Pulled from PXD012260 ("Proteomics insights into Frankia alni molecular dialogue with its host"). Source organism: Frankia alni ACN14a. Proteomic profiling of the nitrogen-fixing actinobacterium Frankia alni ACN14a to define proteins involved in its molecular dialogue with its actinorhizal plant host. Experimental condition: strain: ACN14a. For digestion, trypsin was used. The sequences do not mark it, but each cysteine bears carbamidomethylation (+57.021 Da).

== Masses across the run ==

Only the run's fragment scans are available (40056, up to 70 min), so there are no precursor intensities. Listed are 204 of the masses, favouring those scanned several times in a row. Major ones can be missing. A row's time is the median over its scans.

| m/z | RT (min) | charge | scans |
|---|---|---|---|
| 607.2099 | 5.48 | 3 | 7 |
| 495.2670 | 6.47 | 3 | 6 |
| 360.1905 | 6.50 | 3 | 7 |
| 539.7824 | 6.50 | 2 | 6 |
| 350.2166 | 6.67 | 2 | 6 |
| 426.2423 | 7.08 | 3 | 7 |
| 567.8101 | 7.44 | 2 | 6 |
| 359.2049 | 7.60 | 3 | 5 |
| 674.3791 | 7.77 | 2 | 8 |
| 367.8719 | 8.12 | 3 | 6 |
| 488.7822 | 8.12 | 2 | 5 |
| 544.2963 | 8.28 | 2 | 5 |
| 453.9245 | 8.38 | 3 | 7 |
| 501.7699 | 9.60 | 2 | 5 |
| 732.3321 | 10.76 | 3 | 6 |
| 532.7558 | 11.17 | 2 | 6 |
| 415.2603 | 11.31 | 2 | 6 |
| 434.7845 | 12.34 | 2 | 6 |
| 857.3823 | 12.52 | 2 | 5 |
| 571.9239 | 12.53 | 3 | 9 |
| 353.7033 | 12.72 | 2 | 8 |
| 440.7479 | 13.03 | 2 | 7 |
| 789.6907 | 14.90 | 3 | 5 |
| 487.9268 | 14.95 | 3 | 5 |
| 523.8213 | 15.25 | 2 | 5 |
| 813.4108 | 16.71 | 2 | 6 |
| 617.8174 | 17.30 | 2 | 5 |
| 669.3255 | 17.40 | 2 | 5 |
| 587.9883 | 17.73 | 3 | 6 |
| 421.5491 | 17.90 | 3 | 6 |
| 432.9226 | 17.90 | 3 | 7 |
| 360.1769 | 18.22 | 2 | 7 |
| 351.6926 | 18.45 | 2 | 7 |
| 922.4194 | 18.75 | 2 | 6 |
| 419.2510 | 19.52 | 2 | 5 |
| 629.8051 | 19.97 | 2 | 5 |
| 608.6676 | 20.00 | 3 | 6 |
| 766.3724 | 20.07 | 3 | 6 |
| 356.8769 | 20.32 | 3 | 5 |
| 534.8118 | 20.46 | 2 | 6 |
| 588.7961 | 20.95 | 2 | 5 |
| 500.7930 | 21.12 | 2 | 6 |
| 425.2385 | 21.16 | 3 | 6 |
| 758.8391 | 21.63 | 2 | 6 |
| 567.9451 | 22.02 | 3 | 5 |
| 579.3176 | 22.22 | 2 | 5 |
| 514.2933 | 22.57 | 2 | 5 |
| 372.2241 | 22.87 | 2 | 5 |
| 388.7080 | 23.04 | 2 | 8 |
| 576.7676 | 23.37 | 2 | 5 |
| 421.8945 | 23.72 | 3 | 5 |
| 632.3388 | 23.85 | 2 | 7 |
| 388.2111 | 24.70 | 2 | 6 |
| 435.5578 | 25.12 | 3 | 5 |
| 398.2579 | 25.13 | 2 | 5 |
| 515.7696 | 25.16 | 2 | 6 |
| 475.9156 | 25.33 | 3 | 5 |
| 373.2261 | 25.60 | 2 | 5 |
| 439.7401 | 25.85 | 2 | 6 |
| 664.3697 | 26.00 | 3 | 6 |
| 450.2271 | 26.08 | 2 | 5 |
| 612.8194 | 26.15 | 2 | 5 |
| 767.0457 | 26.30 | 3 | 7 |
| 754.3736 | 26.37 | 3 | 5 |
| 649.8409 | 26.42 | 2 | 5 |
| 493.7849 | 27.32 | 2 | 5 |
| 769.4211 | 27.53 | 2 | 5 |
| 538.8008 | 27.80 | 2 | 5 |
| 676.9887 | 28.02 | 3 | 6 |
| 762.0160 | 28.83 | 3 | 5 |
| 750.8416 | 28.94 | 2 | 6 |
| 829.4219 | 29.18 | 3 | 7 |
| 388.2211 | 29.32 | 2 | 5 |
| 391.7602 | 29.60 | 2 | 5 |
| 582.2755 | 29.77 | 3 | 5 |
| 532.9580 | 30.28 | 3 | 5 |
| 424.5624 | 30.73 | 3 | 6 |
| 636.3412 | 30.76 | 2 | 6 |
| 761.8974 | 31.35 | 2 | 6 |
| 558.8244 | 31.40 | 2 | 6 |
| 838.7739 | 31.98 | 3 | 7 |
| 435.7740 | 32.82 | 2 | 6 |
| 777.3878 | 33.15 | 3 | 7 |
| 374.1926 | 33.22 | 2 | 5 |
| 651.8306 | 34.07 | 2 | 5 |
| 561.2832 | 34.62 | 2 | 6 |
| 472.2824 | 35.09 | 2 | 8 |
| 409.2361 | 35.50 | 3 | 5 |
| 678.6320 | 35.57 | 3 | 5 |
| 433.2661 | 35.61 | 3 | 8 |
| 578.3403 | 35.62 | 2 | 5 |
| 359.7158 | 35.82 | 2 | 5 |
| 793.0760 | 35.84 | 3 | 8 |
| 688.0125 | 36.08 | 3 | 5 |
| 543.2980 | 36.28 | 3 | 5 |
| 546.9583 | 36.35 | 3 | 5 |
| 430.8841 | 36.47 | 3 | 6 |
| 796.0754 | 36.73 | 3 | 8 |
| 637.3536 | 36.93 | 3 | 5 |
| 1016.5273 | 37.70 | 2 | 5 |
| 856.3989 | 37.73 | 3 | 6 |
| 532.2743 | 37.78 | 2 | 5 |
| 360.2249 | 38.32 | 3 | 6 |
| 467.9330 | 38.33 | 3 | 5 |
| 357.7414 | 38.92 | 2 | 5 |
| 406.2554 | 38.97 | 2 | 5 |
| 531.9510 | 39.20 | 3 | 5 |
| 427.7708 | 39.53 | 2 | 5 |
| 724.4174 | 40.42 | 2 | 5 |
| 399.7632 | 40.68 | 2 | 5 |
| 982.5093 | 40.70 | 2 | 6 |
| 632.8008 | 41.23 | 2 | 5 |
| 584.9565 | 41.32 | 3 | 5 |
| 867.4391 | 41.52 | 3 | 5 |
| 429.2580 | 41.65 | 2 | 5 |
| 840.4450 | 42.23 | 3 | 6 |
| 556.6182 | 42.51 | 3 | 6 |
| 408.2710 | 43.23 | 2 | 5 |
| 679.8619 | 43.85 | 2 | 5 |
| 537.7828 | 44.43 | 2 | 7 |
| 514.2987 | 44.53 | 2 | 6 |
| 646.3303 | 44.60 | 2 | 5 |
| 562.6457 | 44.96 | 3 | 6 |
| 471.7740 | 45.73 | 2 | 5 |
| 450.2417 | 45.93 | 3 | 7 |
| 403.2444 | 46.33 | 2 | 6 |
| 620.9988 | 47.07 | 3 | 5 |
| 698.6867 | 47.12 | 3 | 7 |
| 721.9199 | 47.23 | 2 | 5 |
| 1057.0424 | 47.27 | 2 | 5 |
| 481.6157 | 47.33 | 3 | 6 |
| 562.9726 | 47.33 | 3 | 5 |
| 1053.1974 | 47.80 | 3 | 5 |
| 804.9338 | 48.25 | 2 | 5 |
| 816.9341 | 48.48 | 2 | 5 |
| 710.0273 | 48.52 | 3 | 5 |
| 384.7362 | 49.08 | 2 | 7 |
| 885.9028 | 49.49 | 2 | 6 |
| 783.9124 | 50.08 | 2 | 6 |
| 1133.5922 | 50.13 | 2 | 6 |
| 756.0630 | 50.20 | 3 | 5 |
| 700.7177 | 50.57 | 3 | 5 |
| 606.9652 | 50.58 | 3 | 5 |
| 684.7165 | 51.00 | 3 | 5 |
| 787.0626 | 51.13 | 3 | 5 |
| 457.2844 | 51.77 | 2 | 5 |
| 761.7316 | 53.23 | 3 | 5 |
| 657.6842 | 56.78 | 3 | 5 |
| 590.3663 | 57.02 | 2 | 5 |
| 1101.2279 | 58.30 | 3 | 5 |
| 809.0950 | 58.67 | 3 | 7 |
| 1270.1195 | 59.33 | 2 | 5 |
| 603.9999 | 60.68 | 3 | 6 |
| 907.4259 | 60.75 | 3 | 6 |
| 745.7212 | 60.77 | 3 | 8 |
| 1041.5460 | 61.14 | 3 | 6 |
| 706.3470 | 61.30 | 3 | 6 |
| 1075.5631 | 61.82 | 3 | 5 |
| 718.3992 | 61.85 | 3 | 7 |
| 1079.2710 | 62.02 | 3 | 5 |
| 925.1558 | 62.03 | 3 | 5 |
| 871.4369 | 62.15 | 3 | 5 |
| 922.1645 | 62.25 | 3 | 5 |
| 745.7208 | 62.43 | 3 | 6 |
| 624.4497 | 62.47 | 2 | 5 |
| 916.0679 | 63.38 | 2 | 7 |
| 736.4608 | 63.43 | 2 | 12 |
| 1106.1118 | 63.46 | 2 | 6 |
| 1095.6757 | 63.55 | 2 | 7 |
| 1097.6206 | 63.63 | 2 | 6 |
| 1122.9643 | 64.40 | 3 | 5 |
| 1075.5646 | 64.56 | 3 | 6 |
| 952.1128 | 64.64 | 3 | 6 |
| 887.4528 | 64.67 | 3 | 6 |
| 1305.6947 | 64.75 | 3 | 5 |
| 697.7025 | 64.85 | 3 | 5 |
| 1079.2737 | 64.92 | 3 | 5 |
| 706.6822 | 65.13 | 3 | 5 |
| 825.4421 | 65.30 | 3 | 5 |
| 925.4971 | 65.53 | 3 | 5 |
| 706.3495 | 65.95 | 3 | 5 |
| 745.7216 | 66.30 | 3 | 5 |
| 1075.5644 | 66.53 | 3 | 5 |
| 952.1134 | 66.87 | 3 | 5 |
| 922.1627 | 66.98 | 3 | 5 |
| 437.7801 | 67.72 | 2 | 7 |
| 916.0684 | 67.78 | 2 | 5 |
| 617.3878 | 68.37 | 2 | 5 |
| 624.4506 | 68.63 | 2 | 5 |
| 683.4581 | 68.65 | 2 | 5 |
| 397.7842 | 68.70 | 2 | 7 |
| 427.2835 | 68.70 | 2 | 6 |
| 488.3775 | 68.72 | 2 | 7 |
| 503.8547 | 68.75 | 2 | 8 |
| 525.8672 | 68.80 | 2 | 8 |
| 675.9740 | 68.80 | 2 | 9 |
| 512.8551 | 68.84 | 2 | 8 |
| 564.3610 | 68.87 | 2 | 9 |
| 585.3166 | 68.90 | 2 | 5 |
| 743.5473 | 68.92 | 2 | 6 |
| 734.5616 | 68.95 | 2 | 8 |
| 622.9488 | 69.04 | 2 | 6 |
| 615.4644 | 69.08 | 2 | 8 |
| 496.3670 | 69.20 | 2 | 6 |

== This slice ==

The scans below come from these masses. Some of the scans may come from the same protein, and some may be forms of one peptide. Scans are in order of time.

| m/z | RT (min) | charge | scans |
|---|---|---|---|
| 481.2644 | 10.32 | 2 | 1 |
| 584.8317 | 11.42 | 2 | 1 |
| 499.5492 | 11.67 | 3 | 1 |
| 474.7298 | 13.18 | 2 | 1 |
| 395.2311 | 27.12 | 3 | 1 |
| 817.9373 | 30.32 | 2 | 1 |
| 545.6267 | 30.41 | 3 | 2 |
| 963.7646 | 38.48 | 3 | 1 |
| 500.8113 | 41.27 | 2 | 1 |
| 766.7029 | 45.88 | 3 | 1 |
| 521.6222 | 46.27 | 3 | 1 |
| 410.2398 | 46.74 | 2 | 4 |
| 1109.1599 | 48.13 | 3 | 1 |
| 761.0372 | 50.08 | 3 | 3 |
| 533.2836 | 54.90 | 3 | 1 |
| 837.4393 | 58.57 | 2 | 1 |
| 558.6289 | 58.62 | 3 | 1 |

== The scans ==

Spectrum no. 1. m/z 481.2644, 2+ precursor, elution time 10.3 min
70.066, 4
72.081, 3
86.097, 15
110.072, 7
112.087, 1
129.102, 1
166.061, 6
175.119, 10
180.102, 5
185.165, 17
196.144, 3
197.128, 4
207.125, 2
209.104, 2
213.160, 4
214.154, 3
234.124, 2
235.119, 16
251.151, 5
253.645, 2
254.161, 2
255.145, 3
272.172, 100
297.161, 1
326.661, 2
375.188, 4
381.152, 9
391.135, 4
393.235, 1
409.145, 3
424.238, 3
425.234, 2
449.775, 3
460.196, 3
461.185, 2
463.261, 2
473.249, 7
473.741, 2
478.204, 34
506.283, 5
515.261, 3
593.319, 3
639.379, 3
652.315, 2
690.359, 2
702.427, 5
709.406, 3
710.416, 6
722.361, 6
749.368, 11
Matches:
#1 IVPHQDPR [0.99]
Peak assignments: 70.066 imm P, 72.081 imm V, 86.097 imm L/I, 110.072 imm H, 112.087 imm R-NH3, 175.119 y1, 185.165 a2, 197.128 VP internal, 207.125 PH-CO internal, 213.160 b2, 235.119 PH internal, 254.161 y2-H2O, 255.145 y2-NH3, 272.172 y2, 326.661 y5(2+), 375.188 y6(2+), 381.152 HQD internal, 478.204 PHQD internal, 515.261 y4, 652.315 y5, 690.359 b6, 749.368 y6

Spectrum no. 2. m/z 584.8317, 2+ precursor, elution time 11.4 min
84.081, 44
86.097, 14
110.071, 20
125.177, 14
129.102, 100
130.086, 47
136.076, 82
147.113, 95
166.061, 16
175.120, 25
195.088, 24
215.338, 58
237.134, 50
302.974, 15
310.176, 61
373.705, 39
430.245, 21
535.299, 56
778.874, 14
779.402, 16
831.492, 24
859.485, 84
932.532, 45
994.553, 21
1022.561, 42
Matches:
#1 VHNRPAALYK [0.99]
Peak assignments: 84.081 imm K-NH3, 86.097 imm L/I, 110.071 imm H, 129.102 y1-H2O, 130.086 y1-NH3, 136.076 imm Y, 147.113 y1, 237.134 b2, 310.176 y2, 373.705 b7(2+), 430.245 b8(2+), 535.299 y9(2+), 831.492 a8, 859.485 b8, 932.532 y8, 994.553 a9, 1022.561 b9

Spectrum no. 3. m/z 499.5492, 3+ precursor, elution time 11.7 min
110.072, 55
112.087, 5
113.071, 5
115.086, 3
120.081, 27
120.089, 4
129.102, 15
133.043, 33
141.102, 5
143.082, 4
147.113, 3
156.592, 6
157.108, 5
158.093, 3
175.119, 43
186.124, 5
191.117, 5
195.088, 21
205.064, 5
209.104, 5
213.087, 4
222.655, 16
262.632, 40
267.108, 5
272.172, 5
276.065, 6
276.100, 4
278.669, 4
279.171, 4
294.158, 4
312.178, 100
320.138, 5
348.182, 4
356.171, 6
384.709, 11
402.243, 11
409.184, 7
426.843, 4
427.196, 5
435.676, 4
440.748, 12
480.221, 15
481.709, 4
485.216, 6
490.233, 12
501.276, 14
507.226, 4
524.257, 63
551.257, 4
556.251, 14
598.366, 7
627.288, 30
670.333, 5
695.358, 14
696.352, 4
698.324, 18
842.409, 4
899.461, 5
Matches:
#1 FAHEAAACDPDHR [0.99]
Peak assignments: 110.072 imm H, 112.087 imm R-NH3, 115.086 AA-CO internal, 120.081 imm F, 133.043 imm C(cam), 143.082 AA internal, 156.592 y2(2+), 157.108 y1-H2O, 158.093 y1-NH3, 175.119 y1, 191.117 a2, 209.104 AH internal, 213.087 DP internal, 262.632 y4(2+), 267.108 HE internal, 276.065 CD internal, 312.178 y2, 356.171 b3, 409.184 AHEA internal, 435.676 y7(2+), 485.216 b4, 507.226 y4-NH3, 524.257 y4, 556.251 b5, 627.288 b6, 670.333 a7, 698.324 b7

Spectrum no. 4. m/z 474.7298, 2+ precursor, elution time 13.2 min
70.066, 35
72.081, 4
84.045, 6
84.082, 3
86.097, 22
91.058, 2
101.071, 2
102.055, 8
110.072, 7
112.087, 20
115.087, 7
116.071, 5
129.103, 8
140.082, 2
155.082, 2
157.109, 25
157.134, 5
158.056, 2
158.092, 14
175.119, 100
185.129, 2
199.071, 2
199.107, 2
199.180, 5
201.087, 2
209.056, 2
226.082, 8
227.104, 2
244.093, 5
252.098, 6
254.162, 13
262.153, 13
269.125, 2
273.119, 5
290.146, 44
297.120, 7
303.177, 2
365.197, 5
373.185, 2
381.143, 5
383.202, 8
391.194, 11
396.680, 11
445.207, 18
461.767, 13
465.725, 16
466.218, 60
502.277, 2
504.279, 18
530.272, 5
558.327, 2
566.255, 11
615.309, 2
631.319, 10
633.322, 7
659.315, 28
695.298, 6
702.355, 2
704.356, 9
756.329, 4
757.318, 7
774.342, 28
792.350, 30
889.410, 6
Matches:
#1 RPEFEDR [0.99]
Peak assignments: 70.066 imm P, 84.045 imm E-H2O, 102.055 imm E, 112.087 imm R-NH3, 157.109 y1-H2O, 158.092 y1-NH3, 175.119 y1, 199.107 PE-CO internal, 227.104 PE internal, 254.162 b2, 273.119 y2-NH3, 290.146 y2, 365.197 b3-H2O, 383.202 b3, 396.680 y6(2+), 465.725 precursor-H2O(2+), 466.218 precursor-NH3(2+), 502.277 a4, 530.272 b4, 566.255 y4, 631.319 a5, 659.315 b5, 695.298 y5, 756.329 b6-H2O, 757.318 b6-NH3, 774.342 b6, 792.350 y6

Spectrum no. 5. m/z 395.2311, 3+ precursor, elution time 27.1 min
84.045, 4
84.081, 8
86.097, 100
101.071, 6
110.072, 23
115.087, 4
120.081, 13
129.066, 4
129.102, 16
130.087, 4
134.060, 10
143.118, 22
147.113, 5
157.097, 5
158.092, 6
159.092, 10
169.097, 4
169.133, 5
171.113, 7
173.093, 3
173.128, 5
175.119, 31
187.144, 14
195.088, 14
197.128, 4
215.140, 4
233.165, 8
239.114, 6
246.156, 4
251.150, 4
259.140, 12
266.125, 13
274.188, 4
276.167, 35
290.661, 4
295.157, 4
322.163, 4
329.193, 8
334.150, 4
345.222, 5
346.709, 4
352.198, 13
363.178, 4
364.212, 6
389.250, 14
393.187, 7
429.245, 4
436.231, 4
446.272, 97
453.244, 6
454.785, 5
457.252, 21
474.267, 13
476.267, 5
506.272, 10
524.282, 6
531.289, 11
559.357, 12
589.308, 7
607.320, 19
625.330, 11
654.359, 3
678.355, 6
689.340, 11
Matches:
#1 TLHTATLGITR [0.99]
Peak assignments: 86.097 imm L/I, 110.072 imm H, 143.118 LG-CO internal, 158.092 y1-NH3, 171.113 LG internal, 173.093 TA internal, 175.119 y1, 187.144 a2, 197.128 b2-H2O, 215.140 b2, 239.114 HT internal, 251.150 LH internal, 259.140 y2-NH3, 276.167 y2, 352.198 b3, 389.250 y3, 429.245 y4-NH3, 446.272 y4, 453.244 b4, 476.267 y9-H2O(2+), 506.272 b5-H2O, 524.282 b5, 559.357 y5, 607.320 b6-H2O, 625.330 b6

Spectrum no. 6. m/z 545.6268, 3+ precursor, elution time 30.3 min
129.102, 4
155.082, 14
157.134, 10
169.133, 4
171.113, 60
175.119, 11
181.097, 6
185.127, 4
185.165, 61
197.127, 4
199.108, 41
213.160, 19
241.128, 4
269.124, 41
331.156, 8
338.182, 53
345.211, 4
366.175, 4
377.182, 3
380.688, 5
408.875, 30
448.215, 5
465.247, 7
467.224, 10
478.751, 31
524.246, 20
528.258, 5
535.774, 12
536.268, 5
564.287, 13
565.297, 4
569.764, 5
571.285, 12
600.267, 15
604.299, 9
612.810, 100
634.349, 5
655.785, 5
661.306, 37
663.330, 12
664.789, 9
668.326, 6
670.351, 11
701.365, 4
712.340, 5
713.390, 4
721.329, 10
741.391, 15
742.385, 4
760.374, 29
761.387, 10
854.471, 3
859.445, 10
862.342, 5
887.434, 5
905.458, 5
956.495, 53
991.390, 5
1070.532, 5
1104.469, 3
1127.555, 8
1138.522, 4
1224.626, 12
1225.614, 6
Matches:
#1 IVPTPGNPVVHGEYR [0.99]
Peak assignments: 155.082 PG internal, 169.133 VP-CO internal, 171.113 PT-CO internal, 175.119 y1, 181.097 PT-H2O internal, 185.165 a2, 197.127 VP internal, 199.108 PT internal, 213.160 b2, 269.124 PGN internal, 331.156 y5(2+), 338.182 y2, 366.175 PGNP internal, 380.688 y6(2+), 465.247 PGNPV internal, 467.224 y3, 478.751 y8(2+), 524.246 y4, 535.774 y9(2+), 564.287 y10(2+), 604.299 y11-NH3(2+), 612.810 y11(2+), 661.306 y5, 663.330 y12(2+), 760.374 y6, 761.387 y14(2+), 859.445 y7, 956.495 y8, 1070.532 y9, 1127.555 y10

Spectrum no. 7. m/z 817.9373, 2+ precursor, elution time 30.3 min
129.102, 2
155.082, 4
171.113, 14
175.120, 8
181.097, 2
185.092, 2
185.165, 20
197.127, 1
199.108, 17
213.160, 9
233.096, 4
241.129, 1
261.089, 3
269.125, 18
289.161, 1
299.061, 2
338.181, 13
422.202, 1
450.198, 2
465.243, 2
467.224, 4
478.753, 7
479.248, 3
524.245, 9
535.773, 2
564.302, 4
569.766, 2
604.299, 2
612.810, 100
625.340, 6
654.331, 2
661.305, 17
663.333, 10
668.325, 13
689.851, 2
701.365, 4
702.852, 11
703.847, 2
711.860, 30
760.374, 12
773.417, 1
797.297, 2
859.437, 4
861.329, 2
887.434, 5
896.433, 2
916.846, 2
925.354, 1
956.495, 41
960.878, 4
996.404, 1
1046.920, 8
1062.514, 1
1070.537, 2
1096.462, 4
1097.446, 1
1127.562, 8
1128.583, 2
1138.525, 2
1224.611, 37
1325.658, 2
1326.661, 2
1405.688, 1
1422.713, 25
Same neutral mass as scan 6, in a different charge state and at about the same time. The peaks in common include scan 6's y7, y8, y8(2+), y9, y9(2+), y10, y11(2+) and y12(2+).
Matches:
#1 IVPTPGNPVVHGEYR [0.99]
Peak assignments: 155.082 PG internal, 171.113 PT-CO internal, 175.120 y1, 181.097 PT-H2O internal, 185.165 a2, 197.127 VP internal, 199.108 PT internal, 213.160 b2, 269.125 PGN internal, 338.181 y2, 450.198 y3-NH3, 465.243 PGNPV internal, 467.224 y3, 478.753 y8(2+), 524.245 y4, 535.773 y9(2+), 604.299 y11-NH3(2+), 612.810 y11(2+), 654.331 y12-H2O(2+), 661.305 y5, 663.333 y12(2+), 702.852 y13-H2O(2+), 711.860 y13(2+), 760.374 y6, 859.437 y7, 956.495 y8, 1070.537 y9, 1127.562 y10, 1224.611 y11, 1325.658 y12, 1326.661 y12+i, 1405.688 y13-NH3, 1422.713 y13

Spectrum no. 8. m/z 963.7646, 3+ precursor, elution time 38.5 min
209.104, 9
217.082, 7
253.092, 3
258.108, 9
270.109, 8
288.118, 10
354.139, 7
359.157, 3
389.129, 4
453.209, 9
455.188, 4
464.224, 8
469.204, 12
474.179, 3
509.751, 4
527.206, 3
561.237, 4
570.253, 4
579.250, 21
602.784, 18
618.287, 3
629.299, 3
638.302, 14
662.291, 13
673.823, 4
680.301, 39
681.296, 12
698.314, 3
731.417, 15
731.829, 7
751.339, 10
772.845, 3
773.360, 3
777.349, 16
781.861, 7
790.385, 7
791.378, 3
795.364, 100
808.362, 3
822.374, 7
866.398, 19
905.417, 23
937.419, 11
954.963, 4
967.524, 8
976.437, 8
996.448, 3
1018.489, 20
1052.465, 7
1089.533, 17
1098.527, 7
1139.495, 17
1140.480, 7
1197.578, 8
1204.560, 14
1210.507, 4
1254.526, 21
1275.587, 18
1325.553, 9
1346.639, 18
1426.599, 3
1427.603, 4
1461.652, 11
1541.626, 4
Matches: none found
Some peaks fit a peptide that may have been co-isolated: AHGPGPTTADIADAADTADSDAAPGATHDTP, charge 3, m/z 963.09; its peaks: 209.104 b2, 469.204 y4, 570.253 y5, 698.314 y7, 790.385 b9, 795.364 y8, 866.398 y9, 905.417 b10, 1018.489 b11, 1052.465 y11, 1089.533 b12, 1139.495 y12, 1204.560 b13, 1254.526 y13, 1325.553 y14, 1346.639 b15, 1426.599 y15, 1461.652 b16, 1541.626 y16

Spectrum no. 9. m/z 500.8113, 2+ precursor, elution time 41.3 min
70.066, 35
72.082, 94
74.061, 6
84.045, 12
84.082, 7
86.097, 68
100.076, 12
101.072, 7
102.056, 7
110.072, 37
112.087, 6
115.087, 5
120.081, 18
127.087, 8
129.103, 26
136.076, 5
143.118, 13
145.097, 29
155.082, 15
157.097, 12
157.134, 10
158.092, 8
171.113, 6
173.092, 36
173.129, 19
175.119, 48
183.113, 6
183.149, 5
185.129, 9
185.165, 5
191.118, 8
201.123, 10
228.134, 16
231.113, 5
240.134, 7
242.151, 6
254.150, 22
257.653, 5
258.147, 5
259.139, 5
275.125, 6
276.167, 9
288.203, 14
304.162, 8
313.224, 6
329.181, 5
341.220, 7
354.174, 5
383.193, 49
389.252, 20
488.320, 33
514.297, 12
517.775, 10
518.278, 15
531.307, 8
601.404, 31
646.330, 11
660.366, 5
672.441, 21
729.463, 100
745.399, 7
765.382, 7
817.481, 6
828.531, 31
Matches:
#1 ATVGALVLTR [0.99]
Peak assignments: 72.082 imm V, 74.061 imm T, 86.097 imm L/I, 112.087 imm R-NH3, 129.103 VG-CO internal, 145.097 a2, 155.082 b2-H2O, 157.097 VG internal, 157.134 AL-CO internal, 158.092 y1-NH3, 173.092 b2, 173.129 TV-CO internal, 175.119 y1, 183.113 TV-H2O internal, 185.129 AL internal, 201.123 TV internal, 228.134 VGA internal, 240.134 TVG-H2O internal, 242.151 GAL internal, 254.150 b3-H2O, 258.147 TVG internal, 259.139 y2-NH3, 276.167 y2, 329.181 b4, 341.220 VGAL internal, 389.252 y3, 488.320 y4, 601.404 y5, 672.441 y6, 729.463 y7, 828.531 y8

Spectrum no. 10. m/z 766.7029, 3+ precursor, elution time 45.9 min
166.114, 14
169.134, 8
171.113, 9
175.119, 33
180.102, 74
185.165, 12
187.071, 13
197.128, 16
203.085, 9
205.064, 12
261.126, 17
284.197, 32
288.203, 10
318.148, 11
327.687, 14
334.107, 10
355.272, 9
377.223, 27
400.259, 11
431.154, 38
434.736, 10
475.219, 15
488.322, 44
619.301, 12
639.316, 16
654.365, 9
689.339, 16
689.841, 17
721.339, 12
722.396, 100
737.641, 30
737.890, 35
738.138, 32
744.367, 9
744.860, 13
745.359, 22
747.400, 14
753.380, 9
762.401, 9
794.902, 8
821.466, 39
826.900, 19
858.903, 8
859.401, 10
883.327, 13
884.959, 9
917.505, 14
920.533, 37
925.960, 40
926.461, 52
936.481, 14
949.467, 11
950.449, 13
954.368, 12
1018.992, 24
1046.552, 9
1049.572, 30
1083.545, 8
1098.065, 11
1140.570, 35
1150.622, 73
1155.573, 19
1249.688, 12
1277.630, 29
Matches:
#1 IM[Oxidation]GEPTFEVHGFTGGYTGPGVK selected as M+1 [0.90]
Peak assignments: 197.128 b2-CH4SO, 261.126 b2, 318.148 b3, 400.259 y4, 639.316 y13(2+), 744.367 y15-H2O(2+), 744.860 y15-NH3(2+), 745.359 y15-NH3(2+)+i, 753.380 y15(2+), 826.900 y16(2+), 925.960 y18(2+), 926.461 y18(2+)+i, 936.481 y10, 1018.992 y20(2+), 1083.545 y11, 1140.570 y12, 1277.630 y13

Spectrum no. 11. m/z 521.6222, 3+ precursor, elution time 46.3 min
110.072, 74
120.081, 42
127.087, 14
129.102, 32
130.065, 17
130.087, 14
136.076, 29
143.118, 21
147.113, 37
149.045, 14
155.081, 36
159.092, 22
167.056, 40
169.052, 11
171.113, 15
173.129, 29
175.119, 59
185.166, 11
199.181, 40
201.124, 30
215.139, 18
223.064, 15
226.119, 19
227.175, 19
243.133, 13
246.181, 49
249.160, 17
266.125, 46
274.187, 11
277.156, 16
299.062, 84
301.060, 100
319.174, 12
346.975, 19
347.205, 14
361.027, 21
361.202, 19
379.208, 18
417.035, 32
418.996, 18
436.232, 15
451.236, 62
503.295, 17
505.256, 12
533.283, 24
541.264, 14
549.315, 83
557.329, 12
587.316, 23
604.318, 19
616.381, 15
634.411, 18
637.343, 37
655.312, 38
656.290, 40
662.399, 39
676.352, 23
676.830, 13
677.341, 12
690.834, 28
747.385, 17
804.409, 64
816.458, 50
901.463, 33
Matches:
#1 HQLLGIPGASLDDVK [0.99]
Peak assignments: 110.072 imm H, 129.102 y1-H2O, 130.087 y1-NH3, 147.113 y1, 226.119 PGA internal, 246.181 y2, 266.125 b2, 379.208 b3, 451.236 y9(2+), 541.264 PGASLD internal, 549.315 b5, 662.399 b6, 676.352 y6, 747.385 y7, 804.409 y8, 901.463 y9

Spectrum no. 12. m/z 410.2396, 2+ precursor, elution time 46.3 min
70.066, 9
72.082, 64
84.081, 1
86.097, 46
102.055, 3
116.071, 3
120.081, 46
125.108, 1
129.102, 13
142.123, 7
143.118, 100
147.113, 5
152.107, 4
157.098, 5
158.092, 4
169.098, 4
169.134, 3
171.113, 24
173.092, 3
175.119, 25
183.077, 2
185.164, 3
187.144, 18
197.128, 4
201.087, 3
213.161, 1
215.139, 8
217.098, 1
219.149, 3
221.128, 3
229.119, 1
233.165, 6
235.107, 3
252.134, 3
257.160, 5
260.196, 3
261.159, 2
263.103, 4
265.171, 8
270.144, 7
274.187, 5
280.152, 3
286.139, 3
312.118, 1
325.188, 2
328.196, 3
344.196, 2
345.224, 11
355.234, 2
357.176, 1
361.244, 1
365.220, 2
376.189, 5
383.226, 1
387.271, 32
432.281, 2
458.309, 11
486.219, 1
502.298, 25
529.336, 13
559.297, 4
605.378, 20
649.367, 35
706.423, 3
Matches:
#1 AVFDLVR [0.99]
Peak assignments: 72.082 imm V, 86.097 imm L/I, 120.081 imm F, 143.118 a2, 158.092 y1-NH3, 171.113 b2, 175.119 y1, 185.164 LV-CO internal, 213.161 LV internal, 229.119 DL internal, 235.107 FD-CO internal, 257.160 y2-NH3, 263.103 FD internal, 274.187 y2, 325.188 y5(2+), 376.189 FDL internal, 387.271 y3, 502.298 y4, 649.367 y5

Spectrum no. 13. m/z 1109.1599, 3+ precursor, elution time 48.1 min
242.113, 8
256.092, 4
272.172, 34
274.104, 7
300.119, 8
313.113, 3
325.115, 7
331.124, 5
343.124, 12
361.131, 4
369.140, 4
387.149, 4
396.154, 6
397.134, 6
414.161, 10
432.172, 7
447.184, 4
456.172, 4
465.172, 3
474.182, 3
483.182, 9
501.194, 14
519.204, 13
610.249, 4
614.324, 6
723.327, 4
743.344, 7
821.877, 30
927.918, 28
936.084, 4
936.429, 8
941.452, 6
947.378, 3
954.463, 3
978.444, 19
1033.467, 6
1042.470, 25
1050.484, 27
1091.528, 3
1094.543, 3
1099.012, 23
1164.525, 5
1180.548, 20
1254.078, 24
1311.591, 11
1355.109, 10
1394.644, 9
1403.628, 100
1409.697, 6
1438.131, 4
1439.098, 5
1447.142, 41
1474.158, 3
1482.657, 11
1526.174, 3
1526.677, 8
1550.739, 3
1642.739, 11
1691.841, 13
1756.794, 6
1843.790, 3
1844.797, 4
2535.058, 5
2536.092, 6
Matches: unknown

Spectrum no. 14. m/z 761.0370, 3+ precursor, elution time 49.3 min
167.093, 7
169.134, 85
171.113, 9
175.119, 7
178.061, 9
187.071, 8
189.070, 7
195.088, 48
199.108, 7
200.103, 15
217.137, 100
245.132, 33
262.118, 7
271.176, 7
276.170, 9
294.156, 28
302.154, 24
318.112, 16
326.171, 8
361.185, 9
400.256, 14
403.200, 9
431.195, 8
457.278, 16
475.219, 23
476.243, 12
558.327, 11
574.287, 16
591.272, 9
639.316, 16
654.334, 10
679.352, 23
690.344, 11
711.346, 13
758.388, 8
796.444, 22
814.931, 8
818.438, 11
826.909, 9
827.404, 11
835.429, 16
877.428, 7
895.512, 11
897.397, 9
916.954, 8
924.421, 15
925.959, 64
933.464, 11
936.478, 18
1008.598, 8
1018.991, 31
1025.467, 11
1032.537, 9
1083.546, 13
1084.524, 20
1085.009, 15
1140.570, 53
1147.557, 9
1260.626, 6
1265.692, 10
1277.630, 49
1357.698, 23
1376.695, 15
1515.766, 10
Matches:
#1 IMGEPTFEVHGFTGGYTGPGVK [0.99]
Peak assignments: 171.113 PT-CO internal, 187.071 GE internal, 189.070 MG internal, 199.108 PT internal, 217.137 a2, 245.132 b2, 302.154 b3, 318.112 MGE internal, 400.256 y4, 403.200 a4, 431.195 b4, 457.278 y5, 475.219 EPTF internal, 558.327 y6, 574.287 PTFEV internal, 639.316 y13(2+), 711.346 PTFEVH internal, 826.909 y16(2+), 827.404 y16(2+)+i, 835.429 y9, 877.428 y17(2+), 916.954 y18-H2O(2+), 925.959 y18(2+), 936.478 y10, 1018.991 y20(2+), 1083.546 y11, 1140.570 y12, 1277.630 y13, 1376.695 y14
Likely interfering peptide: GHVFNVLGTPLDVDKVDAETR, charge 3, m/z 761.40; its peaks: 175.119 y1, 195.088 b2, 276.170 y2, 294.156 b3, 476.243 y4, 591.272 y5, 654.334 b6, 690.344 y6, 818.438 y7, 933.464 y8, 1032.537 y9, 1147.557 y10, 1357.698 y12, 1515.766 y14

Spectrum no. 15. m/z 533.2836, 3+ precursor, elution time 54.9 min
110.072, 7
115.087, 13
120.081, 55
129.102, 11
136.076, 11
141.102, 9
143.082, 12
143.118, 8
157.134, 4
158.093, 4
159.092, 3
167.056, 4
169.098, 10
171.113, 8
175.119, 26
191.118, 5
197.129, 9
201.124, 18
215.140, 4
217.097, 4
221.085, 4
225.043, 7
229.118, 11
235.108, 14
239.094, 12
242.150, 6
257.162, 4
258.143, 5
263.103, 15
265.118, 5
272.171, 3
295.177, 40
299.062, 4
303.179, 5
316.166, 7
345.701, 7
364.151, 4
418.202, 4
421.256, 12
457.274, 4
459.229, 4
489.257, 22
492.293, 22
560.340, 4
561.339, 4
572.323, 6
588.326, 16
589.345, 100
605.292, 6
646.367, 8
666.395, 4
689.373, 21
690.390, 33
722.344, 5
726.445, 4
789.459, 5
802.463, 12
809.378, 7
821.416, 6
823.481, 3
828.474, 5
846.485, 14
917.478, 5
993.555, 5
Matches:
#1 AAVEYAFGVTPAFVR [0.99]
Peak assignments: 115.087 a2, 120.081 imm F, 136.076 imm Y, 141.102 PA-CO internal, 143.082 b2, 143.118 AV-CO internal, 158.093 y1-NH3, 169.098 PA internal, 171.113 AV internal, 175.119 y1, 201.124 VT internal, 229.118 VE internal, 235.108 YA internal, 242.150 b3, 257.162 y2-NH3, 258.143 GVT internal, 295.177 y5(2+), 316.166 PAF internal, 345.701 y6(2+), 364.151 EYA internal, 421.256 y3, 492.293 y4, 572.323 y5-NH3, 589.345 y5, 605.292 b6, 690.390 y6, 789.459 y7, 809.378 b8, 828.474 y8-H2O, 846.485 y8, 993.555 y9
Likely interfering peptide: FDLTVWAGR, charge 2, m/z 532.78; its peaks: 263.103 b2, 303.179 y3, 489.257 y4, 588.326 y5, 689.373 y6, 802.463 y7, 917.478 y8

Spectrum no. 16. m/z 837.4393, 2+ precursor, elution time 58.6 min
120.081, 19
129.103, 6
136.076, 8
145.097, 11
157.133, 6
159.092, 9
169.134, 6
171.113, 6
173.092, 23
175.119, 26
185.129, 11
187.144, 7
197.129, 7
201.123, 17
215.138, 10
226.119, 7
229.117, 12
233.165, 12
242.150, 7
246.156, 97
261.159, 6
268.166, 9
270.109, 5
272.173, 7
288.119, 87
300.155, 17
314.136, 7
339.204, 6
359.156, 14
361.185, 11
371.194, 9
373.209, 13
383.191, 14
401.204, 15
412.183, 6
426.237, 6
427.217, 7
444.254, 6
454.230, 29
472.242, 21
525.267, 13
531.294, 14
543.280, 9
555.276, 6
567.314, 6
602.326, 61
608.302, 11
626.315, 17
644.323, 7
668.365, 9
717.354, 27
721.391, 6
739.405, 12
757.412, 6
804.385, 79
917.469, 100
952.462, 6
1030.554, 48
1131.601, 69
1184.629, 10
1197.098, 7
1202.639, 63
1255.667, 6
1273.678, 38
Matches:
#1 TADLAATLLSDAGLDAR [0.99]
Peak assignments: 145.097 a2, 157.133 LA-CO internal, 171.113 GL internal, 173.092 b2, 175.119 y1, 185.129 LA internal, 187.144 TL-CO internal, 197.129 TL-H2O internal, 201.123 LS internal, 215.138 TL internal, 229.117 DL internal, 242.150 AGL internal, 246.156 y2, 270.109 b3-H2O, 288.119 b3, 300.155 ADL internal, 361.185 y3, 371.194 ADLA internal, 373.209 a4, 383.191 b4-H2O, 401.204 b4, 454.230 b5-H2O, 472.242 b5, 525.267 b6-H2O, 531.294 y5, 543.280 b6, 602.326 y6, 626.315 b7-H2O, 644.323 b7, 717.354 y7, 739.405 b8-H2O, 757.412 b8, 804.385 y8, 917.469 y9, 1030.554 y10, 1131.601 y11, 1184.629 y12-H2O, 1202.639 y12, 1255.667 y13-H2O, 1273.678 y13

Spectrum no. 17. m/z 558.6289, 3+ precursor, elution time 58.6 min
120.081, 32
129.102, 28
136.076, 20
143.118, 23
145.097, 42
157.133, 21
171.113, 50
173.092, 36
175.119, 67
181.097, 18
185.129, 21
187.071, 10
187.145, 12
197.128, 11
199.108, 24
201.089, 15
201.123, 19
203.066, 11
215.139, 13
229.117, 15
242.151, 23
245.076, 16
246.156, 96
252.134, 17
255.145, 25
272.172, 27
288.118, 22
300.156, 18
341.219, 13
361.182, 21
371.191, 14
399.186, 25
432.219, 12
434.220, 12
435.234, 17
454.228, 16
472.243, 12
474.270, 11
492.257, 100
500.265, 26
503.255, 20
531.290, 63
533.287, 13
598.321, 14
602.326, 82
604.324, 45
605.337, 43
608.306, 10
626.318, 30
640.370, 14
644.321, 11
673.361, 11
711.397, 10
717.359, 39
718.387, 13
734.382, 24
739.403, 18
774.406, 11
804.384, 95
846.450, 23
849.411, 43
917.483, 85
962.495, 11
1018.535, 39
Same neutral mass as scan 16, in a different charge state and at about the same time. The peaks in common include that scan's y1, y2, y3, y5, y6, y7, y8 and y9.
Matches:
#1 TADLAATLLSDAGLDAR [0.99]
Peak assignments: 143.118 GL-CO internal, 145.097 a2, 157.133 LA-CO internal, 171.113 GL internal, 173.092 b2, 175.119 y1, 181.097 y3(2+), 185.129 LA internal, 187.071 AD internal, 187.145 TL-CO internal, 197.128 TL-H2O internal, 201.123 LS internal, 203.066 SD internal, 215.139 TL internal, 229.117 DL internal, 242.151 AGL internal, 246.156 y2, 288.118 b3, 300.156 ADL internal, 361.182 y3, 371.191 ADLA internal, 454.228 b5-H2O, 472.243 b5, 474.270 y4, 531.290 y5, 602.326 y6, 626.318 b7-H2O, 644.321 b7, 717.359 y7, 739.403 b8-H2O, 804.384 y8, 917.483 y9

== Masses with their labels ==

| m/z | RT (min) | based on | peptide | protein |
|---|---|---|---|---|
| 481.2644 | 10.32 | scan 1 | IVPHQDPR | Cytosolic nonspecific dipeptidase (Glutamate carboxypeptidase-like protein 1) (Q0RKS1) |
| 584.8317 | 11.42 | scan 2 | VHNRPAALYK | pheA |
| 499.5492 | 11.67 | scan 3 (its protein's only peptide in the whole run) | FAHEAAACDPDHR | Translocation protein TolB (Q0RE51) (rests on one peptide) |
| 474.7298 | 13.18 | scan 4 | RPEFEDR | Cytosolic nonspecific dipeptidase (Glutamate carboxypeptidase-like protein 1) (Q0RKS1) |
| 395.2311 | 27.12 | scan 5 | TLHTATLGITR | Integral membrane protein (Q0RJ97) |
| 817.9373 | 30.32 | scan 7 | IVPTPGNPVVHGEYR | Cytosolic nonspecific dipeptidase (Glutamate carboxypeptidase-like protein 1) (Q0RKS1) |
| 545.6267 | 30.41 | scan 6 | IVPTPGNPVVHGEYR | Cytosolic nonspecific dipeptidase (Glutamate carboxypeptidase-like protein 1) (Q0RKS1) |
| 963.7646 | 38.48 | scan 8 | no label | - |
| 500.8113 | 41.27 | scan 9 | ATVGALVLTR | Integral membrane protein (Q0RJ97) |
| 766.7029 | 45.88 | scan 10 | IM[Oxidation]GEPTFEVHGFTGGYTGPGVK selected as M+1 | Cytosolic nonspecific dipeptidase (Glutamate carboxypeptidase-like protein 1) (Q0RKS1) |
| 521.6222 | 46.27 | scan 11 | HQLLGIPGASLDDVK | pheA |
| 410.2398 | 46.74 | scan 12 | AVFDLVR | Cytosolic nonspecific dipeptidase (Glutamate carboxypeptidase-like protein 1) (Q0RKS1) |
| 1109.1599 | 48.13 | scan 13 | no label | - |
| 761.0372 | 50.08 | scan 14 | IMGEPTFEVHGFTGGYTGPGVK | Cytosolic nonspecific dipeptidase (Glutamate carboxypeptidase-like protein 1) (Q0RKS1) |
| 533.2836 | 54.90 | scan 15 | AAVEYAFGVTPAFVR | Cytosolic nonspecific dipeptidase (Glutamate carboxypeptidase-like protein 1) (Q0RKS1) |
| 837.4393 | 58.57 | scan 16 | TADLAATLLSDAGLDAR | Cytosolic nonspecific dipeptidase (Glutamate carboxypeptidase-like protein 1) (Q0RKS1) |
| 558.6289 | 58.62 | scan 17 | TADLAATLLSDAGLDAR | Cytosolic nonspecific dipeptidase (Glutamate carboxypeptidase-like protein 1) (Q0RKS1) |

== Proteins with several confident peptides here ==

- Scans 1, 4, 6, 7, 10, 12, 14, 15, 16 and 17: 7 peptides of Cytosolic nonspecific dipeptidase (Glutamate carboxypeptidase-like protein 1) (FRAAL3240, Q0RKS1). These scans cover residues 16-22, 45-76, 294-315, 330-344 and 379-393 of its 458 residues.
- Scans 2 and 11: 2 peptides of Prephenate dehydratase (pheA, Q0RG47). These scans cover residues 87-101 and 201-210 of its 288 residues.
- Scans 5 and 9: 2 peptides of Integral membrane protein (FRAAL3772, Q0RJ97). These scans cover residues 19-39 of its 141 residues.